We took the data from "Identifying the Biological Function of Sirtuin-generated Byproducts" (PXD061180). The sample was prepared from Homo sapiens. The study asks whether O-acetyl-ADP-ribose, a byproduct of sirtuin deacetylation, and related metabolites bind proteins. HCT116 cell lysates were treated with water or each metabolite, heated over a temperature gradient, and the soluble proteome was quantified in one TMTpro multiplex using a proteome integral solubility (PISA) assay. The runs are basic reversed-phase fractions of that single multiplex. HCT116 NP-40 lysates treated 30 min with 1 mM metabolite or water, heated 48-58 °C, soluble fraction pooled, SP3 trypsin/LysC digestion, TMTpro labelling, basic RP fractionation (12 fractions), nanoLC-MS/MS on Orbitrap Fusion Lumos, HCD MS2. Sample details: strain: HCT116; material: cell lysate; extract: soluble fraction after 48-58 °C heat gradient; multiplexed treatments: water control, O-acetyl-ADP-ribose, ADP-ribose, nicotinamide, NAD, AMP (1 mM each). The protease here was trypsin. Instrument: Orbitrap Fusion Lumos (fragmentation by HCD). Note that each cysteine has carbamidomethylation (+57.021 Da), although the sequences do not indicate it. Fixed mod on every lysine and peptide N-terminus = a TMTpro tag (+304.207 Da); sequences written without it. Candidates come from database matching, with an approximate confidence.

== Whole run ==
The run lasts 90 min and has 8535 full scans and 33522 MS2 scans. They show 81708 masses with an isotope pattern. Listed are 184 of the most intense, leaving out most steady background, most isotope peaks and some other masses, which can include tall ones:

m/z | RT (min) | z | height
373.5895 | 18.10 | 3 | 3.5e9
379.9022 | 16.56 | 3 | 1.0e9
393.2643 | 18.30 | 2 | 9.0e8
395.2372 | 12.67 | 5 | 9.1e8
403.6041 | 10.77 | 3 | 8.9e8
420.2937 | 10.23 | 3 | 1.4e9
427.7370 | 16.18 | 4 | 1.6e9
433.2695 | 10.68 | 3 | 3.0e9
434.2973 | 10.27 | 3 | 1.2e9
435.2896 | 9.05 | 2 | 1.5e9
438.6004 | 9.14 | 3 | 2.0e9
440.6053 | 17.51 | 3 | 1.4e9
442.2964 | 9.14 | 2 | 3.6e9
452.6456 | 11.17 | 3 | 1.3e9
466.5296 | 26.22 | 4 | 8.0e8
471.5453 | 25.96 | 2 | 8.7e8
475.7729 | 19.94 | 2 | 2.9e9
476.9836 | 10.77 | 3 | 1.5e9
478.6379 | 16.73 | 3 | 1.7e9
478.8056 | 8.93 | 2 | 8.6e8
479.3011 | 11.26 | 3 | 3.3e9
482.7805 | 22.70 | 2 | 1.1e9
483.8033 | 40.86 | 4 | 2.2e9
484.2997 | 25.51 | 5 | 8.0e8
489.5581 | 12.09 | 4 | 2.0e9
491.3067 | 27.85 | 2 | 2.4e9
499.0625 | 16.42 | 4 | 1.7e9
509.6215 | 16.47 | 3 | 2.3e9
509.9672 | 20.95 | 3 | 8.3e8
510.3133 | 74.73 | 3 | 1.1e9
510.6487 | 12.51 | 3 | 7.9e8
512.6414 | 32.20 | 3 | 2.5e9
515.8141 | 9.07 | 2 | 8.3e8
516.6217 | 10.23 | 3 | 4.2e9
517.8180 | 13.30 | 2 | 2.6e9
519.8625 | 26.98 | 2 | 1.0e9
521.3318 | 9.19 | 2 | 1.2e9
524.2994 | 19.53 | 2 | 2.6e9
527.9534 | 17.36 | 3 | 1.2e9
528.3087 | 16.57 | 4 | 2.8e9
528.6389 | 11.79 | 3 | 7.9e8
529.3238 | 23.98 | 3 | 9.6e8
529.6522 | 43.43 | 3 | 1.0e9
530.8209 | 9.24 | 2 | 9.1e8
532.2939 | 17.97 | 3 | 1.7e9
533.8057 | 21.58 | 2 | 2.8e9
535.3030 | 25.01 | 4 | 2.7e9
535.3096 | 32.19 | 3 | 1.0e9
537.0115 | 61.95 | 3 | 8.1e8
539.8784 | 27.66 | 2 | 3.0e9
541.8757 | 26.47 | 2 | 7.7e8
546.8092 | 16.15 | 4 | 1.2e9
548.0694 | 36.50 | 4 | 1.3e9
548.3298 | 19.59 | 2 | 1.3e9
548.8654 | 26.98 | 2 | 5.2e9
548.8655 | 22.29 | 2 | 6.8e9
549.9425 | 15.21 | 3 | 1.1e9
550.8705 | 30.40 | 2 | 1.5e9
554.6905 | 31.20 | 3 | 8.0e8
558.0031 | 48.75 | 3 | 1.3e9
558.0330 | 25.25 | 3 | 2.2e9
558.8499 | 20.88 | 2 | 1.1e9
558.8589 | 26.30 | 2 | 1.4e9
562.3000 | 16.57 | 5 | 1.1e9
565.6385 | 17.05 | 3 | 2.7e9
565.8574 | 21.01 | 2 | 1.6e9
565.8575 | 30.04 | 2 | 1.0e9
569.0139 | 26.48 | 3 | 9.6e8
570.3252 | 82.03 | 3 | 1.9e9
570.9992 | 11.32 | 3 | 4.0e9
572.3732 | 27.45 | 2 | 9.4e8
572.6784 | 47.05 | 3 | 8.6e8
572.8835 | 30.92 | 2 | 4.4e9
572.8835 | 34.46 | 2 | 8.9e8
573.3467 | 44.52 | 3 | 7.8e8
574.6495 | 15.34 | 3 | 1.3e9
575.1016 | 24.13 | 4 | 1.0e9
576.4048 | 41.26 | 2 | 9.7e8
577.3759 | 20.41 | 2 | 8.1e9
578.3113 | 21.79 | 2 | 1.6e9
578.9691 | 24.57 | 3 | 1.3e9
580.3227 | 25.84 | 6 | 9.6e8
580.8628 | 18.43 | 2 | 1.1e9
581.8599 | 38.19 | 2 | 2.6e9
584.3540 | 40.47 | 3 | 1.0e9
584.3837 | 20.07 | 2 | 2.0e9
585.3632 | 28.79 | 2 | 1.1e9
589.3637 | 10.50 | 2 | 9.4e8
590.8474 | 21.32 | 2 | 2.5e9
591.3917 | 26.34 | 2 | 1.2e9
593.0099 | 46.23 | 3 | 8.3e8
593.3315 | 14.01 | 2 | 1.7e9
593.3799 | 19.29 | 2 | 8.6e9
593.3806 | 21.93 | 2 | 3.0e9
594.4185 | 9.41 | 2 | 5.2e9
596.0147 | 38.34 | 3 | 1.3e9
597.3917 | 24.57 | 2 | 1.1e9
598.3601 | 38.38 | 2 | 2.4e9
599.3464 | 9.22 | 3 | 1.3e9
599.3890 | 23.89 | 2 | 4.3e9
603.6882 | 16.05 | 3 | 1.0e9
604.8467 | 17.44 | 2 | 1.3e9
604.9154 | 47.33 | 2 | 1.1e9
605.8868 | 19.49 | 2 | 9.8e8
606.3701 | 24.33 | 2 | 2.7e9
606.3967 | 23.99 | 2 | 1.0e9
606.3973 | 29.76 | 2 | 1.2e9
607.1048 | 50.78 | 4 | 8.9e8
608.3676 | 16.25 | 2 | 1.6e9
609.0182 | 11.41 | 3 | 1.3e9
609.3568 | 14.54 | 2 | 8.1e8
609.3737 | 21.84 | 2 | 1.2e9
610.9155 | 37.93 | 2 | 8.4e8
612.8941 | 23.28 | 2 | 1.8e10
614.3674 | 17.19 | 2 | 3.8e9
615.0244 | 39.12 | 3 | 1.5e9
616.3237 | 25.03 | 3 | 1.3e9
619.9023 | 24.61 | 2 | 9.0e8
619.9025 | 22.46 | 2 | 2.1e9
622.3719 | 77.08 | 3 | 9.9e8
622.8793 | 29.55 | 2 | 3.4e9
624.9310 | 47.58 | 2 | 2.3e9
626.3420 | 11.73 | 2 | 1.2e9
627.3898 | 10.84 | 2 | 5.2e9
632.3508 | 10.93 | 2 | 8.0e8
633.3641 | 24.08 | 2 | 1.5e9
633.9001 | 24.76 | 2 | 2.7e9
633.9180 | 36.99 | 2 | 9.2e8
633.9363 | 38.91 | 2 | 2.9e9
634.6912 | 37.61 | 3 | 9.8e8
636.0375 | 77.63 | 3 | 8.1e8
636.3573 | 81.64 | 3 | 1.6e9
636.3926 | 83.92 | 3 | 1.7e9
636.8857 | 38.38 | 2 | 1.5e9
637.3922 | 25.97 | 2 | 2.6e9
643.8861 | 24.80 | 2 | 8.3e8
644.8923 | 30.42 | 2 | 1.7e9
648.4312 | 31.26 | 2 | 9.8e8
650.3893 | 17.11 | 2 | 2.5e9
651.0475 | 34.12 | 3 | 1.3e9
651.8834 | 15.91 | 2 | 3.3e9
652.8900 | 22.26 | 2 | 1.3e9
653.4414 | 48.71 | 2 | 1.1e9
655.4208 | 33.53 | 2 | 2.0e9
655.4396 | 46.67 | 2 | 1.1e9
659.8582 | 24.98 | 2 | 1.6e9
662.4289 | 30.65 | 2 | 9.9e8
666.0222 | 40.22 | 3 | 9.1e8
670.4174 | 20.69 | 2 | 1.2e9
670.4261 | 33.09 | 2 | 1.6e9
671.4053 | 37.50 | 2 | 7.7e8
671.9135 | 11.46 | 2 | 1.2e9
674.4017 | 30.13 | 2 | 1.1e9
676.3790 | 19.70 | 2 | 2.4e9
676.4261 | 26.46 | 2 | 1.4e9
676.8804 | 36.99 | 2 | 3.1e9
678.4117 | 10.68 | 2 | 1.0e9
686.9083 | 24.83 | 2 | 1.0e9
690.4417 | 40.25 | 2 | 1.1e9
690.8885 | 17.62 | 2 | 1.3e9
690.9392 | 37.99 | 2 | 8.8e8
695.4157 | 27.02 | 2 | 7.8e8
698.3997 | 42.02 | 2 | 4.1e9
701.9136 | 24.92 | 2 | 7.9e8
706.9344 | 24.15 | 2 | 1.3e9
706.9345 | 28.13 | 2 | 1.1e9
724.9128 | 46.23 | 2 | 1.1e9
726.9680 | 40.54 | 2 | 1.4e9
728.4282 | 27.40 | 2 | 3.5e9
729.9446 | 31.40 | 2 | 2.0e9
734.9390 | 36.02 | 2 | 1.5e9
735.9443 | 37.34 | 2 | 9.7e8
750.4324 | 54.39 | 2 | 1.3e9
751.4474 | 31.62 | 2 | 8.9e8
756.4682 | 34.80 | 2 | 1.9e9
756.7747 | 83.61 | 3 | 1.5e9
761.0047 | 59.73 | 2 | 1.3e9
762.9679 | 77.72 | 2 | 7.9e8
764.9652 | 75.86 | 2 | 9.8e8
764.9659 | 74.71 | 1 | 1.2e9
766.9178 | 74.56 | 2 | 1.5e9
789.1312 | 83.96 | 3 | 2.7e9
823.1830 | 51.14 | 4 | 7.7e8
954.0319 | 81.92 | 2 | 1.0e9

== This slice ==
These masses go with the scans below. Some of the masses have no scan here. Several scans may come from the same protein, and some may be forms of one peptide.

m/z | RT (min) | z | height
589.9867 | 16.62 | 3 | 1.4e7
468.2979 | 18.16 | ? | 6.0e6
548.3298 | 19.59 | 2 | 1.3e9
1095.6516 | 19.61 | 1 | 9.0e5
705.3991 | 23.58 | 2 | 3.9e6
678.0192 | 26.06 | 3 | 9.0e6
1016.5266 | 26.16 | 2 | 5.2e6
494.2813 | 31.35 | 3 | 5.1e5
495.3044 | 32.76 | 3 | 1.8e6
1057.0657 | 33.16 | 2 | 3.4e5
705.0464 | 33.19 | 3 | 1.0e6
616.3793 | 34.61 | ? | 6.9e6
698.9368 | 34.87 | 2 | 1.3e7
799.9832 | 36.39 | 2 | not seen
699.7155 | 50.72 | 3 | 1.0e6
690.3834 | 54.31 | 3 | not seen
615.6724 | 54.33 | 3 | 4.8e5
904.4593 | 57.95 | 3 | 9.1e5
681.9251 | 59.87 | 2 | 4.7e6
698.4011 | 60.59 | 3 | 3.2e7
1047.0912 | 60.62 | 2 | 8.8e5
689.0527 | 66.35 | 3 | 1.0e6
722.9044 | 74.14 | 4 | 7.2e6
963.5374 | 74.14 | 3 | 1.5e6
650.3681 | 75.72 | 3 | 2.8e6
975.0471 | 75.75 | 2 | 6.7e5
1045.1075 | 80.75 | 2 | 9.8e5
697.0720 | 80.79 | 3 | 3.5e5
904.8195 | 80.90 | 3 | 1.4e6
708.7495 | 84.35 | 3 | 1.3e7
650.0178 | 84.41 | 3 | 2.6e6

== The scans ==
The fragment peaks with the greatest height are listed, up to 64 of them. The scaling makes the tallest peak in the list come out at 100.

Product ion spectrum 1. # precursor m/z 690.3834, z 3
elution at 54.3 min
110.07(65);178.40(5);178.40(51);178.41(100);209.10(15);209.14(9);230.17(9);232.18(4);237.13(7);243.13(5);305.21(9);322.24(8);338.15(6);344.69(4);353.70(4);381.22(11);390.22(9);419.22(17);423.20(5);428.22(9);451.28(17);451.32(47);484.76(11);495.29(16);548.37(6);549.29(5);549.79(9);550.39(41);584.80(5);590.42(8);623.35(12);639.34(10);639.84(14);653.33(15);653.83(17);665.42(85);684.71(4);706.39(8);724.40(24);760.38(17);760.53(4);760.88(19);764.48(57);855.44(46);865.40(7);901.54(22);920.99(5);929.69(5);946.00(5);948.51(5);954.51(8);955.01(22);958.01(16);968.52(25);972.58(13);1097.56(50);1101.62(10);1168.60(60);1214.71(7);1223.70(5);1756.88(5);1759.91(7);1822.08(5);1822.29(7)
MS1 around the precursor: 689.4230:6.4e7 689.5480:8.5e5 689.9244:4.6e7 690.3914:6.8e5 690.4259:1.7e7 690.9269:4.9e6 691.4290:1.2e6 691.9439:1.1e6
Sequences that fit:
#1 W(kyn)QTMIEAHVDVK, probable, 90%
Peaks accounted for:
* 110.07 = imm H
* 209.10 = int AH
* 209.14 = int HV-CO
* 237.13 = int HV
* 243.13 = int IE
* 305.21 = cleaved tag
* 338.15 = int EAH
* 423.20 = int AHVD
* 451.28 = y5++
* 451.32 = y1
* 495.29 = b1
* 550.39 = y2
* 623.35 = b2
* 653.33 = b8++
* 653.83 = b8++ isotope
* 665.42 = y3
* 684.71 = parent-NH3+++
* 706.39 = b3-H2O
* 724.40 = b3
* 760.38 = b10++
* 760.88 = b10++ isotope
* 764.48 = y4
* 855.44 = b4
* 901.54 = y5
* 968.52 = b5
* 972.58 = y6
* 1097.56 = b6
* 1101.62 = y7
* 1168.60 = b7
* 1214.71 = y8

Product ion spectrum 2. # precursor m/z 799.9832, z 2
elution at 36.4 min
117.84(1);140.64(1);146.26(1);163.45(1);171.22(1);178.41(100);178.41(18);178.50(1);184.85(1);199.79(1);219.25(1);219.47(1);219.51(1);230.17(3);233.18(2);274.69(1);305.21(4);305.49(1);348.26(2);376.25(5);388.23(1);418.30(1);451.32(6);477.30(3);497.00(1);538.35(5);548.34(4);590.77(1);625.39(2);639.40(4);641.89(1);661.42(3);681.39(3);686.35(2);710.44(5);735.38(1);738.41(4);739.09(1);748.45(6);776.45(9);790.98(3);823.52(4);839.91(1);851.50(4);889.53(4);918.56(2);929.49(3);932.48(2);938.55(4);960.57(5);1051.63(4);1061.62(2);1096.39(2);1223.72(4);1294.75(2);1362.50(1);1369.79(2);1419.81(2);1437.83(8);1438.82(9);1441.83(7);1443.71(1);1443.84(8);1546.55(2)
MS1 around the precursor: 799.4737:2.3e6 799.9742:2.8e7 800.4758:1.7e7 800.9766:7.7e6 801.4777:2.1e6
Sequences that fit:
#1 ATAIDIATSK, secure, 99%
Peaks accounted for:
* 305.21 = cleaved tag
* 348.26 = a1
* 376.25 = b1
* 451.32 = y1
* 477.30 = b2
* 538.35 = y2
* 548.34 = b3
* 639.40 = y3
* 661.42 = b4
* 710.44 = y4
* 748.45 = a5
* 776.45 = b5
* 790.98 = parent-H2O++
* 823.52 = y5
* 889.53 = b6
* 938.55 = y6
* 960.57 = b7
* 1051.63 = y7
* 1061.62 = b8
* 1223.72 = y9

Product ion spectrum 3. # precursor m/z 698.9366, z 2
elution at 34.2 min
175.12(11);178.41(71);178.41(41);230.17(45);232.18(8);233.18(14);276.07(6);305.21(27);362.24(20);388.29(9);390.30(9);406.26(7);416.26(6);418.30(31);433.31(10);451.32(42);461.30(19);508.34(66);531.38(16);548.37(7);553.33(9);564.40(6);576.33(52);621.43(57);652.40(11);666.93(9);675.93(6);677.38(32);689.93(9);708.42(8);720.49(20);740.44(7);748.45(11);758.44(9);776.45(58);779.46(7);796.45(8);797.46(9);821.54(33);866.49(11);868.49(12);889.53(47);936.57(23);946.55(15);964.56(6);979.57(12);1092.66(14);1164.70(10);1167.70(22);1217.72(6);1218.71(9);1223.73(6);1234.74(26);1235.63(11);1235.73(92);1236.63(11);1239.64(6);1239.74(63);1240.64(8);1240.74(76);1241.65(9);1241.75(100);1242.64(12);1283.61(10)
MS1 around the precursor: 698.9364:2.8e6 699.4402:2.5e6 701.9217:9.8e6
Sequences that fit:
#1 GVDTVLGK, secure, 99%
Peaks accounted for:
* 305.21 = cleaved tag
* 362.24 = b1
* 433.31 = a2
* 451.32 = y1
* 461.30 = b2
* 508.34 = y2
* 576.33 = b3
* 621.43 = y3
* 677.38 = b4
* 689.93 = parent-H2O++
* 720.49 = y4
* 748.45 = a5
* 758.44 = b5-H2O
* 776.45 = b5
* 821.54 = y5
* 889.53 = b6
* 936.57 = y6
* 946.55 = b7

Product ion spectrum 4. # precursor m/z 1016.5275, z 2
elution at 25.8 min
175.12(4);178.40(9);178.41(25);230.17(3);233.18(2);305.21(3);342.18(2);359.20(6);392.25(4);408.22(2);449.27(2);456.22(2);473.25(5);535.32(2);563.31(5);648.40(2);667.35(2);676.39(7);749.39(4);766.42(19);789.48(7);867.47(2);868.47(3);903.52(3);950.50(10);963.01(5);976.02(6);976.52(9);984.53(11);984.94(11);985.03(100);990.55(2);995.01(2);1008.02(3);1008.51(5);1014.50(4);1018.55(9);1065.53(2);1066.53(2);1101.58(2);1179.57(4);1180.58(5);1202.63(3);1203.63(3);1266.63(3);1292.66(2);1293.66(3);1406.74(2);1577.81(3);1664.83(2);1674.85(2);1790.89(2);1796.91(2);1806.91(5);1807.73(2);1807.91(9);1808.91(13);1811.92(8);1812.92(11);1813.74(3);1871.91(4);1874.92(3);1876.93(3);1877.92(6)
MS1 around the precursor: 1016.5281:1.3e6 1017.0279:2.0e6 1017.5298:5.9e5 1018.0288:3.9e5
Sequences that fit:
#1 SGNLLNDM(ox)TPPVNPSR, secure, 99%
Peaks accounted for:
* 175.12 = y1
* 305.21 = cleaved tag
* 342.18 = y3-NH3
* 359.20 = y3
* 392.25 = b1
* 408.22 = int PPVN
* 449.27 = b2
* 456.22 = y4-NH3
* 473.25 = y4
* 535.32 = a3
* 563.31 = b3
* 648.40 = a4
* 676.39 = b4
* 749.39 = y7-NH3
* 766.42 = y7
* 789.48 = b5
* 867.47 = y8
* 903.52 = b6
* 950.50 = y9-CH4SO
* 984.53 = parent-CH4SO++
* 990.55 = a7
* 1008.02 = parent-NH3++
* 1008.51 = parent-NH3++ isotope
* 1014.50 = y9
* 1018.55 = b7
* 1065.53 = y10-CH4SO
* 1066.53 = y10-CH4SO isotope
* 1101.58 = b8-CH4SO
* 1179.57 = y11-CH4SO
* 1180.58 = y11-CH4SO isotope
* 1202.63 = b9-CH4SO
* 1203.63 = b9-CH4SO isotope
* 1266.63 = b9
* 1292.66 = y12-CH4SO
* 1293.66 = y12-CH4SO isotope

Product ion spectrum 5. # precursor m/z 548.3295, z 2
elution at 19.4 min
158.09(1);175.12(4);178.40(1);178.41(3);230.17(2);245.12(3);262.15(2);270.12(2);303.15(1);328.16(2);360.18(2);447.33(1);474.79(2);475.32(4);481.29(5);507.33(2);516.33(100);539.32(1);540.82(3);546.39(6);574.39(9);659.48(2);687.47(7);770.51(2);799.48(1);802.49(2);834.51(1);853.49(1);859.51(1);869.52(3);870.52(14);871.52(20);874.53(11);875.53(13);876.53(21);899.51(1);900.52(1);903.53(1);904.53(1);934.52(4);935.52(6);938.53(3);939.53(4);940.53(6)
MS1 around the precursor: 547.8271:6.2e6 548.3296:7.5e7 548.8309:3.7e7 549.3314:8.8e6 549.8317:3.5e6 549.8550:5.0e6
Sequences that fit:
#1 GLVLM(ox)SR, probable, 90%
Peaks accounted for:
* 158.09 = y1-NH3
* 175.12 = y1
* 245.12 = y2-NH3
* 262.15 = y2
* 447.33 = a2
* 475.32 = b2
* 516.33 = parent-CH4SO++
* 539.32 = parent-H2O++
* 546.39 = a3
* 574.39 = b3
* 659.48 = a4
* 687.47 = b4
* 770.51 = b5-CH4SO
* 834.51 = b5
* 903.53 = b6-H2O
* 904.53 = b6-H2O isotope

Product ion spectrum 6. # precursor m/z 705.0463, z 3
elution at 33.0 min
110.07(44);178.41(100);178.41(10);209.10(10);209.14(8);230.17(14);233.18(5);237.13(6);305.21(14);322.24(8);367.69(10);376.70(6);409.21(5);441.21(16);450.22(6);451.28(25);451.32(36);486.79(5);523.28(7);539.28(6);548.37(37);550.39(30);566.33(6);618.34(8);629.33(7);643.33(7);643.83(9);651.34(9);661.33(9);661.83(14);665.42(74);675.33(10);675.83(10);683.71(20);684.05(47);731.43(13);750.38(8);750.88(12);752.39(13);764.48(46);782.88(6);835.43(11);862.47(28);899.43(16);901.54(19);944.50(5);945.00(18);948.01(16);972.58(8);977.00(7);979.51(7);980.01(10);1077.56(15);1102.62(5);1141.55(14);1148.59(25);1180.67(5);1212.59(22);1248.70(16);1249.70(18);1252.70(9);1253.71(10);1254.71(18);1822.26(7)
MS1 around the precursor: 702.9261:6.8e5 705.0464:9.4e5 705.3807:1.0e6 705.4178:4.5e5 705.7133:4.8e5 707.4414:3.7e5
Against scan 1, the neutral mass is about 43.99 Da heavier. The peaks in common include that scan's y1, y2, y3, y4, y5, y5++ and y6. Shifted by that mass, divided by the ion's charge: scan 1's b4 to 899.43, b6 to 1141.55, b7 to 1212.59, b8++ to 675.33.
Sequences that fit:
#1 W(diox)QTM(ox)IEAHVDVK, probable, 90%
Peaks accounted for:
* 110.07 = imm H
* 305.21 = cleaved tag
* 451.28 = y5++
* 451.32 = y1
* 486.79 = y6++
* 523.28 = b1
* 550.39 = y2
* 651.34 = b2
* 665.42 = y3
* 675.33 = b8++
* 675.83 = b8++ isotope
* 683.71 = parent-CH4SO+++
* 684.05 = parent-CH4SO+++ isotope
* 752.39 = b3
* 764.48 = y4
* 835.43 = b4-CH4SO
* 899.43 = b4
* 901.54 = y5
* 972.58 = y6
* 1077.56 = b6-CH4SO
* 1141.55 = b6
* 1148.59 = b7-CH4SO
* 1212.59 = b7

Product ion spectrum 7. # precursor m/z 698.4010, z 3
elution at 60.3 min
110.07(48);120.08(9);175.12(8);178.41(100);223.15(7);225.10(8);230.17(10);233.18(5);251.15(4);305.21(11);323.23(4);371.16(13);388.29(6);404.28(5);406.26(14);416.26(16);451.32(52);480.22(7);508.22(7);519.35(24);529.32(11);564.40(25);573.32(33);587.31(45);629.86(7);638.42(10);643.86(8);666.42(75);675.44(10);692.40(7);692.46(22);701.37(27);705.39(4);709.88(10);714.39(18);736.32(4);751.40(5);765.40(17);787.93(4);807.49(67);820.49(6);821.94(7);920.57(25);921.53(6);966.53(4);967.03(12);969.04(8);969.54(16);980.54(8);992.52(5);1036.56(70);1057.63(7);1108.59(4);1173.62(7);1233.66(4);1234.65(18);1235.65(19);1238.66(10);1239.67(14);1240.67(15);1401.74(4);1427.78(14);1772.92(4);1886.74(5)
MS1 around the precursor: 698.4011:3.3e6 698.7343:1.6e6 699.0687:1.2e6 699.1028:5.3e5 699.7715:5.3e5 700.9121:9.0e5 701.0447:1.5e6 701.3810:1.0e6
Sequences that fit:
#1 TLFPGTDHIDQLK, secure, 99%
Peaks accounted for:
* 110.07 = imm H
* 120.08 = imm F
* 223.15 = int HI-CO
* 251.15 = int HI
* 305.21 = cleaved tag
* 371.16 = int PGTD
* 406.26 = b1
* 451.32 = y1
* 508.22 = int PGTDH
* 519.35 = b2
* 529.32 = y6++
* 564.40 = y2
* 587.31 = b8++
* 638.42 = a3
* 643.86 = b9++
* 666.42 = b3
* 675.44 = y3-NH3
* 692.40 = parent-H2O+++
* 692.46 = y3
* 701.37 = b10++
* 705.39 = y10-H2O++
* 714.39 = y10++
* 765.40 = b11++
* 787.93 = y11++
* 807.49 = y4
* 820.49 = b5
* 821.94 = b12++
* 920.57 = y5
* 921.53 = b6
* 1036.56 = b7
* 1057.63 = y6
* 1173.62 = b8
* 1401.74 = b10
* 1427.78 = y10

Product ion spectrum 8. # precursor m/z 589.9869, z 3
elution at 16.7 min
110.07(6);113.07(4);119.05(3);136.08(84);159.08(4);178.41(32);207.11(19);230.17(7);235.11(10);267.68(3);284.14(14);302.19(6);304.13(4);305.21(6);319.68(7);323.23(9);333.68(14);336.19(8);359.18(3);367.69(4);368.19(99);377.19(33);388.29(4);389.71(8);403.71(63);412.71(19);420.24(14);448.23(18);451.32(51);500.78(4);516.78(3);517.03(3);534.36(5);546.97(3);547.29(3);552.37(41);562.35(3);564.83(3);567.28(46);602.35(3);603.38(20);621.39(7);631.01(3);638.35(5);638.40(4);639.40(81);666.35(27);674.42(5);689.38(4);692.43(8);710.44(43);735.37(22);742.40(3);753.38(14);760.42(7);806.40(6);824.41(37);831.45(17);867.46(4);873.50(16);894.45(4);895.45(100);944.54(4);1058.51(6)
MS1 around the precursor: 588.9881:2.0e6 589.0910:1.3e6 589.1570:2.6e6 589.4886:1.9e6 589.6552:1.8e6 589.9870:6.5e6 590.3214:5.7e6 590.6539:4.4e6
Sequences that fit:
#1 DM(ox)VSAAYASTK, secure, 99%
Peaks accounted for:
* 136.08 = imm Y
* 159.08 = int SA
* 207.11 = int AY-CO
* 235.11 = int AY
* 267.68 = y2-H2O++
* 305.21 = cleaved tag
* 420.24 = b1
* 451.32 = y1
* 534.36 = y2-H2O
* 552.37 = y2
* 567.28 = b2
* 602.35 = b3-CH4SO
* 621.39 = y3-H2O
* 638.35 = a3
* 639.40 = y3
* 666.35 = b3
* 689.38 = b4-CH4SO
* 692.43 = y4-H2O
* 710.44 = y4
* 735.37 = b4-H2O
* 753.38 = b4
* 760.42 = b5-CH4SO
* 806.40 = b5-H2O
* 824.41 = b5
* 831.45 = b6-CH4SO
* 867.46 = a6
* 873.50 = y5
* 895.45 = b6
* 944.54 = y6
* 1058.51 = b7

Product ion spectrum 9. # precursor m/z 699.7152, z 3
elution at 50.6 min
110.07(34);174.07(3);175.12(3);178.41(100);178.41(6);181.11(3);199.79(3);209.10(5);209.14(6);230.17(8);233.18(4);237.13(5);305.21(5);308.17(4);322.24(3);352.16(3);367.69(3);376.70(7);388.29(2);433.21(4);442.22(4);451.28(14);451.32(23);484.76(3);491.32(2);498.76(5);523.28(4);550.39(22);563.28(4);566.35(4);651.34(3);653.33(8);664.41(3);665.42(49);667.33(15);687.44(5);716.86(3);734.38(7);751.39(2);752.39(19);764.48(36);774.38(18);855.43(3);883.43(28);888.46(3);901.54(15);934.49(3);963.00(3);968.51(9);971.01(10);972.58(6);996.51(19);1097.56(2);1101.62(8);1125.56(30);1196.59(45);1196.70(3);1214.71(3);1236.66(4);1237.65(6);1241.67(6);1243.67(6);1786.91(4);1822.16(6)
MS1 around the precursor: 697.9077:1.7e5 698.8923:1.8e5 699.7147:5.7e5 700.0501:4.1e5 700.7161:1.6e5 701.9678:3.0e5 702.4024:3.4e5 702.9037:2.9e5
Against scan 6, the neutral mass is about 15.99 Da lighter. The peaks in common include scan 6's b3, y1, y2, y3, y4, y5, y5++ and y6. Moved by the same mass, divided by the ion's charge: scan 6's b4 to 883.43, b6 to 1125.56, b7 to 1196.59, b8++ to 667.33.
Sequences that fit:
#1 W(diox)QTMIEAHVDVK, probable, 90%
Peaks accounted for:
* 110.07 = imm H
* 181.11 = int AH-CO
* 209.10 = int AH
* 209.14 = int HV-CO
* 237.13 = int HV
* 305.21 = cleaved tag
* 308.17 = int AHV
* 352.16 = int HVD
* 451.28 = y5++
* 451.32 = y1
* 523.28 = b1
* 550.39 = y2
* 651.34 = b2
* 665.42 = y3
* 667.33 = b8++
* 716.86 = b9++
* 734.38 = b3-H2O
* 752.39 = b3
* 764.48 = y4
* 774.38 = b10++
* 855.43 = a4
* 883.43 = b4
* 901.54 = y5
* 972.58 = y6
* 996.51 = b5
* 1097.56 = a6
* 1101.62 = y7
* 1125.56 = b6
* 1196.59 = b7
* 1196.70 = y8-H2O
* 1214.71 = y8

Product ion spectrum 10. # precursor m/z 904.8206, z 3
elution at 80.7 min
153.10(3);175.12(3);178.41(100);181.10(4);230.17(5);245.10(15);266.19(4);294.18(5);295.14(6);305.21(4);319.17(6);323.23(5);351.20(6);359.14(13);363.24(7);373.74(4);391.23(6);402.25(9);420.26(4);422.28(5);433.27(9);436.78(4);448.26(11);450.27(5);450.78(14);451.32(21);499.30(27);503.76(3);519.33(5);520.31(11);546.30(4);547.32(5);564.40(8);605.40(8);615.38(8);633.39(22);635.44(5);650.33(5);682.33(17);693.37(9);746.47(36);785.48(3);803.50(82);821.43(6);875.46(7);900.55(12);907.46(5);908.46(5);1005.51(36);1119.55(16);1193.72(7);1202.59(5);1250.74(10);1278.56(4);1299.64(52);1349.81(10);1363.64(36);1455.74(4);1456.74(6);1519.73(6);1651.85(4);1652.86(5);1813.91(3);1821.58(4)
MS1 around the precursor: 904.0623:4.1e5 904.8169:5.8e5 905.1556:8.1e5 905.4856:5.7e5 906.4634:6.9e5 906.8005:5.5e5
Sequences that fit:
#1 QSLLGPPPVGVPM(ox)NPSQFNLSGR, secure, 99%
Peaks accounted for:
* 175.12 = y1
* 245.10 = int PM(ox)
* 294.18 = int PPV
* 305.21 = cleaved tag
* 319.17 = y3
* 351.20 = int PPVG
* 359.14 = int PM(ox)N
* 391.23 = int PPPV
* 433.27 = b1
* 448.26 = int PPPVG
* 450.27 = int PPVGV
* 520.31 = b2
* 546.30 = y5
* 547.32 = int PPPVGV
* 605.40 = a3
* 615.38 = b3-H2O
* 633.39 = b3
* 650.33 = y12-CH4SO++
* 682.33 = y12++
* 693.37 = y6
* 746.47 = b4
* 785.48 = b5-H2O
* 803.50 = b5
* 821.43 = y7
* 900.55 = b6
* 908.46 = y8
* 1005.51 = y9
* 1119.55 = y10
* 1193.72 = b9
* 1202.59 = y11-CH4SO
* 1250.74 = b10
* 1299.64 = y12-CH4SO
* 1349.81 = b11
* 1363.64 = y12
* 1455.74 = y14-CH4SO
* 1456.74 = y14-CH4SO isotope
* 1519.73 = y14
* 1651.85 = y16-CH4SO
* 1652.86 = y16-CH4SO isotope

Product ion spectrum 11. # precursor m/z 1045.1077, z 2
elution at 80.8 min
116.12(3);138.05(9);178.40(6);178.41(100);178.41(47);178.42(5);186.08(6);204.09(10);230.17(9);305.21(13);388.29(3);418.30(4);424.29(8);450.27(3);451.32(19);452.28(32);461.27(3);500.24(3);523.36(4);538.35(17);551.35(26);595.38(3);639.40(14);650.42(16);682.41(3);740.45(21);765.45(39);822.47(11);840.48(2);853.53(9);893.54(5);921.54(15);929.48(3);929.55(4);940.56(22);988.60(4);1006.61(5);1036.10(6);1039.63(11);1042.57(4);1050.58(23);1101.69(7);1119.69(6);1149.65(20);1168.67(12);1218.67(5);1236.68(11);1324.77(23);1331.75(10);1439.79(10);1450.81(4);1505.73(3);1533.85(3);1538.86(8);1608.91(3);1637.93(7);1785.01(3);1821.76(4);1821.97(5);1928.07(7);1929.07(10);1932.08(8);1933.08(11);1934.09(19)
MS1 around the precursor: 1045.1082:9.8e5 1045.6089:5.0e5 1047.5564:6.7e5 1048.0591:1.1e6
Sequences that fit:
#1 FVVDGVEVSITTSK, secure, 99%
Peaks accounted for:
* 305.21 = cleaved tag
* 424.29 = a1
* 451.32 = y1
* 452.28 = b1
* 523.36 = a2
* 538.35 = y2
* 551.35 = b2
* 639.40 = y3
* 650.42 = b3
* 740.45 = y4
* 765.45 = b4
* 822.47 = b5
* 853.53 = y5
* 893.54 = a6
* 921.54 = b6
* 940.56 = y6
* 1036.10 = parent-H2O++
* 1039.63 = y7
* 1050.58 = b7
* 1149.65 = b8
* 1168.67 = y8
* 1218.67 = b9-H2O
* 1236.68 = b9
* 1324.77 = y10
* 1331.75 = b10-H2O
* 1439.79 = y11
* 1450.81 = b11
* 1533.85 = b12-H2O
* 1538.86 = y12
* 1637.93 = y13

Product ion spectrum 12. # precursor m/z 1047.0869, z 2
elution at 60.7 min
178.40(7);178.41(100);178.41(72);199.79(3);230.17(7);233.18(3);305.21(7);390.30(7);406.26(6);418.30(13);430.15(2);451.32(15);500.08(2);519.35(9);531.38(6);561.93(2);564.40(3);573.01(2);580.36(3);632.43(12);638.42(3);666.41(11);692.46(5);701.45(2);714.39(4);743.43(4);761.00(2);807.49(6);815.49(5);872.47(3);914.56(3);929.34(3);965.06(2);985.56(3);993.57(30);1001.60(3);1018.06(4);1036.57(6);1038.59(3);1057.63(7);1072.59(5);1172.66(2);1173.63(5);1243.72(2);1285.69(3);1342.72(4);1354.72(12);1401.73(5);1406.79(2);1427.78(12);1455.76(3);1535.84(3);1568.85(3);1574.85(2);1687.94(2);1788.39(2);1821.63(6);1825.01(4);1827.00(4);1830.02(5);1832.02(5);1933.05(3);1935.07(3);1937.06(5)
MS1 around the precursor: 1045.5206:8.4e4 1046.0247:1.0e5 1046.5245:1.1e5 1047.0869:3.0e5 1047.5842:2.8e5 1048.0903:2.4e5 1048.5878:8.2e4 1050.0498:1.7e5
The same neutral mass as scan 7, in a different charge state and at about the same time. Shared peaks include scan 7's b10, y1, y2, y3, y4, y6, y10 and y10++.
Sequences that fit:
#1 TLFPGTDHIDQLK, probable, 90%
Peaks accounted for:
* 305.21 = cleaved tag
* 406.26 = b1
* 451.32 = y1
* 519.35 = b2
* 564.40 = y2
* 638.42 = a3
* 666.41 = b3
* 692.46 = y3
* 714.39 = y10++
* 807.49 = y4
* 1036.57 = b7
* 1038.59 = parent-NH3++
* 1057.63 = y6
* 1172.66 = y7
* 1173.63 = b8
* 1401.73 = b10
* 1427.78 = y10
* 1574.85 = y11
* 1687.94 = y12

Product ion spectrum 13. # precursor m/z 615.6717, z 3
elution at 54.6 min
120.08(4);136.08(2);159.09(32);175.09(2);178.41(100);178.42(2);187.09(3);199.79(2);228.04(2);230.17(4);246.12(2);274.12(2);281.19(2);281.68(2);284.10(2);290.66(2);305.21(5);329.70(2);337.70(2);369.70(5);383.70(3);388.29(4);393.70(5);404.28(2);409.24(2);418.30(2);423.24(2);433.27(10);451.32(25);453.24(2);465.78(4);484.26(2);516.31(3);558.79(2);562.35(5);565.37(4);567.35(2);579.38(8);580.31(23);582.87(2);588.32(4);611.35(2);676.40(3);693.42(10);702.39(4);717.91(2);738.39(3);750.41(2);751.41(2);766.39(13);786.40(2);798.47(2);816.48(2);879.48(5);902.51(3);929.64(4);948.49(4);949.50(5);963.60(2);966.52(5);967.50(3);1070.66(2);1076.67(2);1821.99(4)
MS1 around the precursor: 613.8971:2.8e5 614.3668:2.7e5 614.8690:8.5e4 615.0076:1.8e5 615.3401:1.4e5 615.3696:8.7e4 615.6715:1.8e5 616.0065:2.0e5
Sequences that fit:
#1 QM(ox)WLSWNQK, secure, 99%
Peaks accounted for:
* 159.09 = imm W
* 246.12 = int SW-CO
* 274.12 = int SW
* 281.68 = y2-NH3++
* 305.21 = cleaved tag
* 433.27 = b1
* 451.32 = y1
* 516.31 = b2-CH4SO
* 562.35 = y2-NH3
* 579.38 = y2
* 580.31 = b2
* 676.40 = y3-NH3
* 693.42 = y3
* 702.39 = b3-CH4SO
* 738.39 = a3
* 766.39 = b3
* 879.48 = b4
* 902.51 = b5-CH4SO
* 948.49 = b5-H2O
* 949.50 = y5-NH3

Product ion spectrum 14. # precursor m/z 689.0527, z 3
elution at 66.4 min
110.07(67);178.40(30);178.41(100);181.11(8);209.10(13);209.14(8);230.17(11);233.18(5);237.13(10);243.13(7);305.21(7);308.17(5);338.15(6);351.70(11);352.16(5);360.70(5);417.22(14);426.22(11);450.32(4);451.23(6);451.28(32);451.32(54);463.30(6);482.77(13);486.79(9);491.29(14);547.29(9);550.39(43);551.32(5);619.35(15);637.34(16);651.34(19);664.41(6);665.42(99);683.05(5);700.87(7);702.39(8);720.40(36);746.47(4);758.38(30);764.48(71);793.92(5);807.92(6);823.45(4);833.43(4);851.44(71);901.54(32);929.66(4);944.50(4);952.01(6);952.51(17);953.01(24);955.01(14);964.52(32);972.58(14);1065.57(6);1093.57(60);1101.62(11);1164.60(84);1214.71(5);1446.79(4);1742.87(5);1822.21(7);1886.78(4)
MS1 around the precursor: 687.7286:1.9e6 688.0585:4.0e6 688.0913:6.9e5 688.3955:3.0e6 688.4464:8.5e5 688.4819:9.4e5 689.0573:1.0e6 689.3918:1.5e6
Relative to scan 1, the neutral mass is about 3.99 Da lighter. The peaks in common include that scan's y2, y3, y4, y5, y5++, y6, y7 and y8. Shifted by that mass: scan 1's b1 to 491.29, b2 to 619.35, b3 to 720.40, b4 to 851.44, b5 to 964.52.
Sequences that fit:
#1 WQTMIEAHVDVK, secure, 99%
Peaks accounted for:
* 110.07 = imm H
* 181.11 = int AH-CO
* 209.10 = int AH
* 209.14 = int HV-CO
* 237.13 = int HV
* 243.13 = int IE
* 305.21 = cleaved tag
* 308.17 = int AHV
* 338.15 = int EAH
* 352.16 = int HVD
* 451.23 = int IEAH
* 451.28 = y5++
* 451.32 = y1
* 463.30 = a1
* 486.79 = y6++
* 491.29 = b1
* 550.39 = y2
* 551.32 = y7++
* 619.35 = b2
* 651.34 = b8++
* 665.42 = y3
* 683.05 = parent-H2O+++
* 700.87 = b9++
* 702.39 = b3-H2O
* 720.40 = b3
* 746.47 = y4-H2O
* 758.38 = b10++
* 764.48 = y4
* 807.92 = b11++
* 823.45 = a4
* 833.43 = b4-H2O
* 851.44 = b4
* 901.54 = y5
* 964.52 = b5
* 972.58 = y6
* 1065.57 = a6
* 1093.57 = b6
* 1101.62 = y7
* 1164.60 = b7
* 1214.71 = y8
* 1446.79 = y10

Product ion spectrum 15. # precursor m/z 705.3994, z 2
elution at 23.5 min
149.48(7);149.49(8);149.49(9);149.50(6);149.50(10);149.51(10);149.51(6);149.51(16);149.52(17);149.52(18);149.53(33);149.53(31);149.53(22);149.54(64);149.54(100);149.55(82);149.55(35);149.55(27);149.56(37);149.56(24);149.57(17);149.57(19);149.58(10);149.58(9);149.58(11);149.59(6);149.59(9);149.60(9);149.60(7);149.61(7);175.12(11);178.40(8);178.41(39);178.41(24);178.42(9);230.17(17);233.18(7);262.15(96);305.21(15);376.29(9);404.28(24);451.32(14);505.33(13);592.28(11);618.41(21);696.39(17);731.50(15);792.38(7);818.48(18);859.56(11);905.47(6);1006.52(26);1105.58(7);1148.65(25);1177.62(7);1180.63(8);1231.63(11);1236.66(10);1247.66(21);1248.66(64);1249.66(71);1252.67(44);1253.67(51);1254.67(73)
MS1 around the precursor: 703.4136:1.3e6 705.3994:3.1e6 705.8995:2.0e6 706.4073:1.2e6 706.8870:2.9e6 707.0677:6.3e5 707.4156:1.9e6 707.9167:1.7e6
Sequences that fit:
#1 VTILQSSDSR, secure, 99%
Peaks accounted for:
* 175.12 = y1
* 262.15 = y2
* 305.21 = cleaved tag
* 376.29 = a1
* 404.28 = b1
* 505.33 = b2
* 618.41 = b3
* 696.39 = parent-H2O++
* 731.50 = b4
* 792.38 = y7
* 859.56 = b5
* 905.47 = y8
* 1006.52 = y9
* 1148.65 = b8

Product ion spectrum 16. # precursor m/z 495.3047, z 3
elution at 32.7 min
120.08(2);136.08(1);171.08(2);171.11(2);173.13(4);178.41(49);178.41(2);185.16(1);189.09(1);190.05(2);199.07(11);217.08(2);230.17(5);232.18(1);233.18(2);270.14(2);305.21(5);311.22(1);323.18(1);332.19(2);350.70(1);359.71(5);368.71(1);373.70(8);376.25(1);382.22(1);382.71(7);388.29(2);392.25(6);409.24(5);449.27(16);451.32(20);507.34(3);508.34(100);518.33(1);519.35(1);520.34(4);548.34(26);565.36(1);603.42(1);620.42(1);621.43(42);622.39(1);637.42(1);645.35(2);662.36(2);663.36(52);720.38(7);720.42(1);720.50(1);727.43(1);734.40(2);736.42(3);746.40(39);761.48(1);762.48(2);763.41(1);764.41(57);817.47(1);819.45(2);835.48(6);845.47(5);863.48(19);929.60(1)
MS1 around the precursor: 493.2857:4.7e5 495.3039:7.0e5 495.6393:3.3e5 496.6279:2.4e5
Compared with scan 3, this peptide measures about 87.03 Da heavier. Recurring here: that scan's y1, y2, y3 and y4. Shifted by that mass: scan 3's b1 to 449.27 (b2 here), b2 to 548.34 (b3 here), b3 to 663.36 (b4 here), b4 to 764.41 (b5 here), b5 to 863.48 (b6 here).
Sequences that fit:
#1 SGVDTVLGK, secure, 99%
Peaks accounted for:
* 171.11 = int LG
* 189.09 = int DT-CO
* 199.07 = int DT-H2O
* 217.08 = int DT
* 305.21 = cleaved tag
* 311.22 = y3++
* 392.25 = b1
* 449.27 = b2
* 451.32 = y1
* 508.34 = y2
* 518.33 = y7++
* 520.34 = a3
* 548.34 = b3
* 603.42 = y3-H2O
* 621.43 = y3
* 645.35 = b4-H2O
* 663.36 = b4
* 720.50 = y4
* 736.42 = a5
* 746.40 = b5-H2O
* 764.41 = b5
* 835.48 = a6
* 845.47 = b6-H2O
* 863.48 = b6

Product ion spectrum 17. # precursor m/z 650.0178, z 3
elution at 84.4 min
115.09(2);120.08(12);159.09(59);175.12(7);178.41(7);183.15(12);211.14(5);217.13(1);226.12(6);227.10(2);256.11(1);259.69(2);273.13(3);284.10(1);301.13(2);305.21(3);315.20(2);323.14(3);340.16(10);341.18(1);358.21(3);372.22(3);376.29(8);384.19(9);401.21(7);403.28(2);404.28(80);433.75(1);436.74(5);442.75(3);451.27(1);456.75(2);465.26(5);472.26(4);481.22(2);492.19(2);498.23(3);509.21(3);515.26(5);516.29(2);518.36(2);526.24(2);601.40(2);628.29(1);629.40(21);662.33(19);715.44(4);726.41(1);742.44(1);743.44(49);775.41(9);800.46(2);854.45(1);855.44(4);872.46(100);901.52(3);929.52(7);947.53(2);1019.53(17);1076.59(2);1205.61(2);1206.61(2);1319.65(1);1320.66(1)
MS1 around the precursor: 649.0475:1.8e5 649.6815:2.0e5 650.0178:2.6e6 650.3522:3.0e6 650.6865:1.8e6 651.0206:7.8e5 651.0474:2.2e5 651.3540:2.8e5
Sequences that fit:
#1 VPQNWFPIFNPER, secure, 99%
Peaks accounted for:
* 120.08 = imm F
* 159.09 = imm W
* 175.12 = y1
* 183.15 = int PI-CO
* 211.14 = int PI
* 226.12 = int PQ
* 227.10 = int PE
* 273.13 = int NW-CO
* 301.13 = int NW
* 305.21 = cleaved tag
* 340.16 = int PQN
* 358.21 = int FPI
* 376.29 = a1
* 384.19 = y3-NH3
* 401.21 = y3
* 404.28 = b1
* 436.74 = y7++
* 472.26 = int PIFN
* 498.23 = y4-NH3
* 515.26 = y4
* 526.24 = int PQNW
* 601.40 = a3
* 629.40 = b3
* 662.33 = y5
* 715.44 = a4
* 726.41 = b4-NH3
* 743.44 = b4
* 775.41 = y6
* 854.45 = y7-H2O
* 855.44 = y7-NH3
* 872.46 = y7
* 901.52 = a5
* 929.52 = b5
* 1019.53 = y8
* 1076.59 = b6
* 1205.61 = y9
* 1206.61 = y9 isotope
* 1319.65 = y10
* 1320.66 = y10 isotope

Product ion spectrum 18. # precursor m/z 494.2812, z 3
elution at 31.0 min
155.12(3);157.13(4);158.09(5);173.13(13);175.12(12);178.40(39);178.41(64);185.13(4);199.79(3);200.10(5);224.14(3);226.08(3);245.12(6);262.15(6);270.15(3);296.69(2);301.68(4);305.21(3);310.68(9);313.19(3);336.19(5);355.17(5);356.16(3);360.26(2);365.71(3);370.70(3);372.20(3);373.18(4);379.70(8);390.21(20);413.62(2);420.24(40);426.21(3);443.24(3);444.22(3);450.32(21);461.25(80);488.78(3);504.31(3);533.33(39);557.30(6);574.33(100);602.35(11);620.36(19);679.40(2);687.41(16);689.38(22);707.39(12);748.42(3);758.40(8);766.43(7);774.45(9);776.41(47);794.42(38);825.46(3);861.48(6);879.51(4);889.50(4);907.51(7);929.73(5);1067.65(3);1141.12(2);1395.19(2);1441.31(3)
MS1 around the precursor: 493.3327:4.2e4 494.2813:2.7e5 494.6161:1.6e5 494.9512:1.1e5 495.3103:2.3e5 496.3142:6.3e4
Sequences that fit:
#1 DLSSSILAQSR, secure, 99%
Peaks accounted for:
* 157.13 = int LA-CO
* 158.09 = y1-NH3
* 175.12 = y1
* 185.13 = int LA
* 200.10 = int AQ
* 245.12 = y2-NH3
* 262.15 = y2
* 305.21 = cleaved tag
* 313.19 = int LAQ
* 372.20 = y3-H2O
* 373.18 = y3-NH3
* 390.21 = y3
* 420.24 = b1
* 443.24 = y4-H2O
* 444.22 = y4-NH3
* 461.25 = y4
* 533.33 = b2
* 557.30 = y5-NH3
* 574.33 = y5
* 602.35 = b3-H2O
* 620.36 = b3
* 679.40 = a4
* 687.41 = y6
* 689.38 = b4-H2O
* 707.39 = b4
* 766.43 = a5
* 774.45 = y7
* 776.41 = b5-H2O
* 794.42 = b5
* 861.48 = y8
* 879.51 = a6
* 889.50 = b6-H2O
* 907.51 = b6

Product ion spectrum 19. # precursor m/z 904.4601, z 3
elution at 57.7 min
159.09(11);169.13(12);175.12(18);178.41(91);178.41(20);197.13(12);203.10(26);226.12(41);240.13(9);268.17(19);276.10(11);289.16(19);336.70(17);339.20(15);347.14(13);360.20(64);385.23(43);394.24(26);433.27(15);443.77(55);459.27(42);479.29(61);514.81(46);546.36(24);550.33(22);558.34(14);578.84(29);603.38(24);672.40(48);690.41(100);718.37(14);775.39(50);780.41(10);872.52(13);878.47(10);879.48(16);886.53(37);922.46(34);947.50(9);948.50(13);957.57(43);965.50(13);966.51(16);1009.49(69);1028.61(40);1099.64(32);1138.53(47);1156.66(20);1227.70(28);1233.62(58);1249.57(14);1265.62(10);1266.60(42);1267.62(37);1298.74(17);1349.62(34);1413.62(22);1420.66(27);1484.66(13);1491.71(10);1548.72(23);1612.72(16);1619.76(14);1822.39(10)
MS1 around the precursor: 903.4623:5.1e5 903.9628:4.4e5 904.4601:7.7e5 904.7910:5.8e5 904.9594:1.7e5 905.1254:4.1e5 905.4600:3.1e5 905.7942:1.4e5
Sequences that fit:
#1 GALGSPVAAAGAAM(ox)QESFGCVVANR, secure, 99%
Peaks accounted for:
* 169.13 = int PV-CO
* 175.12 = y1
* 197.13 = int PV
* 268.17 = int PVA
* 276.10 = int M(ox)Q
* 289.16 = y2
* 339.20 = int PVAA
* 347.14 = int AM(ox)Q
* 360.20 = y3
* 433.27 = b2
* 459.27 = y4
* 546.36 = b3
* 558.34 = y5
* 603.38 = b4
* 672.40 = b5-H2O
* 690.41 = b5
* 718.37 = y6
* 775.39 = y7
* 886.53 = b7
* 922.46 = y8
* 957.57 = b8
* 1009.49 = y9
* 1028.61 = b9
* 1099.64 = b10
* 1138.53 = y10
* 1156.66 = b11
* 1227.70 = b12
* 1249.57 = y11-NH3
* 1298.74 = b13
* 1349.62 = y12-CH4SO
* 1413.62 = y12
* 1420.66 = y13-CH4SO
* 1484.66 = y13
* 1491.71 = y14-CH4SO
* 1548.72 = y15-CH4SO
* 1612.72 = y15
* 1619.76 = y16-CH4SO

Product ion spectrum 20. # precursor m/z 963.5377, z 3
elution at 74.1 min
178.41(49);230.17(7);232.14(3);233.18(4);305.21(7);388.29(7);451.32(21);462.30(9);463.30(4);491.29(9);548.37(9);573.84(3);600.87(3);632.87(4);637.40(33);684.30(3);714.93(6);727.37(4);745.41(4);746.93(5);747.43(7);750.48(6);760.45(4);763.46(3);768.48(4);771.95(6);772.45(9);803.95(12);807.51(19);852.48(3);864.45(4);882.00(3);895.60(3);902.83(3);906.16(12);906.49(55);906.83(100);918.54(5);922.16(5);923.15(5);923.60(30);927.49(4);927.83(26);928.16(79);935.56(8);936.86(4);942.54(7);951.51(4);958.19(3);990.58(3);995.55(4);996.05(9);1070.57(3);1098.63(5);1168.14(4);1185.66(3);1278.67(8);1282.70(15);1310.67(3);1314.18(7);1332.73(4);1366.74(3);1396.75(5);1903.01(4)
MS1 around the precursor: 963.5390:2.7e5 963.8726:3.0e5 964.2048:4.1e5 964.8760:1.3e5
Sequences that fit:
#1 WKPPM(ox)IDNPSYQGIWK, probable, 95%
Peaks accounted for:
* 305.21 = cleaved tag
* 451.32 = y1
* 462.30 = b2++
* 463.30 = a1
* 491.29 = b1
* 632.87 = b5++
* 637.40 = y2
* 684.30 = int PPM(ox)IDN
* 746.93 = b7++
* 747.43 = b7++ isotope
* 750.48 = y3
* 803.95 = b8++
* 807.51 = y4
* 852.48 = b9++
* 895.60 = a2
* 918.54 = y5-NH3
* 923.60 = b2
* 935.56 = y5
* 1098.63 = y6
* 1185.66 = y7
* 1396.75 = y9

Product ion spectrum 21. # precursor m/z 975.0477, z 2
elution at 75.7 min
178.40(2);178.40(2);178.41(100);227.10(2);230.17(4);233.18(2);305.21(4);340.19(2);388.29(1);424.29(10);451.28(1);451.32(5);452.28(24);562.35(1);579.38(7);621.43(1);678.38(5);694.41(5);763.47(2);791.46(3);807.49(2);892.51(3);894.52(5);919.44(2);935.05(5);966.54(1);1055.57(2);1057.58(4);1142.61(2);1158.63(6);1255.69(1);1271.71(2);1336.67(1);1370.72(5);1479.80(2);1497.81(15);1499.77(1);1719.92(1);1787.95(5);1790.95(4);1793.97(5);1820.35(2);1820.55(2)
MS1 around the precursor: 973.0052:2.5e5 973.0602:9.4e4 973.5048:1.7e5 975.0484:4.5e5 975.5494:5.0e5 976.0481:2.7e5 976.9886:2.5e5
Sequences that fit:
#1 FPEITYSLDQK, secure, 99%
Peaks accounted for:
* 227.10 = int PE
* 305.21 = cleaved tag
* 340.19 = int PEI
* 424.29 = a1
* 451.32 = y1
* 452.28 = b1
* 562.35 = y2-NH3
* 579.38 = y2
* 678.38 = b3
* 694.41 = y3
* 763.47 = a4
* 791.46 = b4
* 807.49 = y4
* 892.51 = b5
* 894.52 = y5
* 966.54 = parent-NH3++
* 1055.57 = b6
* 1057.58 = y6
* 1142.61 = b7
* 1158.63 = y7
* 1255.69 = b8
* 1271.71 = y8
* 1370.72 = b9
* 1479.80 = y10-H2O
* 1497.81 = y10

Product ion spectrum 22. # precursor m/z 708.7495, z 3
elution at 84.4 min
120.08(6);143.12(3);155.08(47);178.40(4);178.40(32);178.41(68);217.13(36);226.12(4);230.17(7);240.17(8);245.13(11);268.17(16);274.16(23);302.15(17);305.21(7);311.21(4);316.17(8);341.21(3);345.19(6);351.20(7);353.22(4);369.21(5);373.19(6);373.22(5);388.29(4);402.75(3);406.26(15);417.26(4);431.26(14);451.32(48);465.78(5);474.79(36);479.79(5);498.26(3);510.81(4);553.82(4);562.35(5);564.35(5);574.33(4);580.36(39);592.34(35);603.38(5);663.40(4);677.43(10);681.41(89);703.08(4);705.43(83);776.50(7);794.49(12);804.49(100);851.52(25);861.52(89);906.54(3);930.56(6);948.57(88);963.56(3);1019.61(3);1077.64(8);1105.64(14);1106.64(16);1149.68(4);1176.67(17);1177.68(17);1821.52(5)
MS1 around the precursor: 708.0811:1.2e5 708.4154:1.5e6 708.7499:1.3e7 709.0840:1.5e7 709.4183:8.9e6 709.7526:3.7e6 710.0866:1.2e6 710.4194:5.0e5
Sequences that fit:
#1 TWLVGPFAPGITEK, secure, 99%
Peaks accounted for:
* 120.08 = imm F
* 155.08 = int GP
* 217.13 = int PF-CO
* 226.12 = int APG
* 245.13 = int PF
* 268.17 = int PGI
* 302.15 = int GPF
* 305.21 = cleaved tag
* 316.17 = int PFA
* 341.21 = y3++
* 369.21 = int PGIT
* 373.19 = int GPFA
* 406.26 = b1
* 417.26 = y5-H2O++
* 451.32 = y1
* 465.78 = y6-H2O++
* 474.79 = y6++
* 498.26 = int PGITE
* 562.35 = y2-H2O
* 564.35 = a2
* 574.33 = b2-H2O
* 580.36 = y2
* 592.34 = b2
* 663.40 = y3-H2O
* 677.43 = a3
* 681.41 = y3
* 703.08 = parent-NH3+++
* 705.43 = b3
* 776.50 = a4
* 794.49 = y4
* 804.49 = b4
* 851.52 = y5
* 861.52 = b5
* 930.56 = y6-H2O
* 948.57 = y6
* 1019.61 = y7
* 1077.64 = a7
* 1105.64 = b7
* 1106.64 = b7 isotope
* 1176.67 = b8
* 1177.68 = b8 isotope

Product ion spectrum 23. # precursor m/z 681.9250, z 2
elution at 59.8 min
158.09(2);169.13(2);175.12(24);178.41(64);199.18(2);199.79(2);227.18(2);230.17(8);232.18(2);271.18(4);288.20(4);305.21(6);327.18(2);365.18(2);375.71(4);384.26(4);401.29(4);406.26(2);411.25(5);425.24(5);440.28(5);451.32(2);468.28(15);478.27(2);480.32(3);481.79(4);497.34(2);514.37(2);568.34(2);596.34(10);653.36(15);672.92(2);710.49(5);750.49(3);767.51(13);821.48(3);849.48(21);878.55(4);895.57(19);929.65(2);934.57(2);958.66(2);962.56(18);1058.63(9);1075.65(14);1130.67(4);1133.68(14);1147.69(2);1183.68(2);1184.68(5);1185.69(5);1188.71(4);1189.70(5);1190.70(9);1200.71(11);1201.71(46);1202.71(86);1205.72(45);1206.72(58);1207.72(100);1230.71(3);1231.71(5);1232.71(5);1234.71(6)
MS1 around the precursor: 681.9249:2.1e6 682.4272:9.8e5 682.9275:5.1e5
Sequences that fit:
#1 YQGPVLLIR, secure, 99%
Peaks accounted for:
* 158.09 = y1-NH3
* 175.12 = y1
* 271.18 = y2-NH3
* 288.20 = y2
* 305.21 = cleaved tag
* 384.26 = y7++
* 401.29 = y3
* 440.28 = a1
* 468.28 = b1
* 497.34 = y4-NH3
* 514.37 = y4
* 568.34 = a2
* 596.34 = b2
* 653.36 = b3
* 672.92 = parent-H2O++
* 710.49 = y6
* 750.49 = y7-NH3
* 767.51 = y7
* 821.48 = a5
* 849.48 = b5
* 878.55 = y8-NH3
* 895.57 = y8
* 934.57 = a6
* 962.56 = b6
* 1075.65 = b7

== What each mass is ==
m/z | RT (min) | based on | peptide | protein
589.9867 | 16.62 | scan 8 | DM(ox)VSAAYASTK | PLIN3
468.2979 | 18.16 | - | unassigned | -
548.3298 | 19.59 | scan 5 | GLVLM(ox)SR | CANX
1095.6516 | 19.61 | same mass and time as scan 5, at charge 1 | GLVLM(ox)SR | CANX
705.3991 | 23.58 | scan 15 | VTILQSSDSR | CIZ1
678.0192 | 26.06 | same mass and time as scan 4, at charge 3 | SGNLLNDM(ox)TPPVNPSR | CANX
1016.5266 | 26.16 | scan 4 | SGNLLNDM(ox)TPPVNPSR | CANX
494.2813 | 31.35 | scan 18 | DLSSSILAQSR | PLIN3
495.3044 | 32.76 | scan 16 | SGVDTVLGK | PLIN3
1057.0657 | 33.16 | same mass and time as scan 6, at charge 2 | W(diox)QTM(ox)IEAHVDVK | RPS3A
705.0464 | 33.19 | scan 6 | W(diox)QTM(ox)IEAHVDVK | RPS3A
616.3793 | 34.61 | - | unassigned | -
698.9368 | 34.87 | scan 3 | GVDTVLGK | PLIN3
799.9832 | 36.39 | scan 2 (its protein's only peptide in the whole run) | ATAIDIATSK | HSPA12A (rests on one peptide)
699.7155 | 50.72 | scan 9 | W(diox)QTMIEAHVDVK | RPS3A
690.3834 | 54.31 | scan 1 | W(kyn)QTMIEAHVDVK | RPS3A
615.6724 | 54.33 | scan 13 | QM(ox)WLSWNQK | PLIN3
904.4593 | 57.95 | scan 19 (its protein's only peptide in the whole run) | GALGSPVAAAGAAM(ox)QESFGCVVANR | HABP4 (rests on one peptide)
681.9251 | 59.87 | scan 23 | YQGPVLLIR | ABHD16A
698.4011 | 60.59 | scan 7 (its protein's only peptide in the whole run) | TLFPGTDHIDQLK | MAPK14 (rests on one peptide)
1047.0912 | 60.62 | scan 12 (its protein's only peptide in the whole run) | TLFPGTDHIDQLK | MAPK14 (rests on one peptide)
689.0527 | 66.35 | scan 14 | WQTMIEAHVDVK | RPS3A
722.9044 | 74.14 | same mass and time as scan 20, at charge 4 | WKPPM(ox)IDNPSYQGIWK | CANX
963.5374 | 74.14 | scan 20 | WKPPM(ox)IDNPSYQGIWK | CANX
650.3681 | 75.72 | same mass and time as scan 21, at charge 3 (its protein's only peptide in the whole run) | FPEITYSLDQK | ARSK (rests on one peptide)
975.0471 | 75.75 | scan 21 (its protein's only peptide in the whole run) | FPEITYSLDQK | ARSK (rests on one peptide)
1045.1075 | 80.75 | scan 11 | FVVDGVEVSITTSK | STK10
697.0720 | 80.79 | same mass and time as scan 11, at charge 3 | FVVDGVEVSITTSK | STK10
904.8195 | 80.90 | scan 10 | QSLLGPPPVGVPM(ox)NPSQFNLSGR | CIZ1
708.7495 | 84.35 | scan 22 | TWLVGPFAPGITEK | PLIN3
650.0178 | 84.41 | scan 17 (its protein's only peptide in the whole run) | VPQNWFPIFNPER | MGME1 (rests on one peptide)

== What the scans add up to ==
- Scans 3, 8, 13, 16, 18 and 22: 6 peptides of Perilipin-3 (PLIN3, O60664). These scans cover residues 40-50, 187-195, 299-307, 381-391 and 415-428 of its 434 residues.
- Scans 4, 5 and 20: 3 peptides of Calnexin (CANX, P27824). These scans cover residues 119-125, 259-274 and 383-398 of its 592 residues.
- Scans 10 and 15: 2 peptides of Cip1-interacting zinc finger protein (CIZ1, Q9ULV3). These scans cover residues 157-179 and 550-559 of its 898 residues.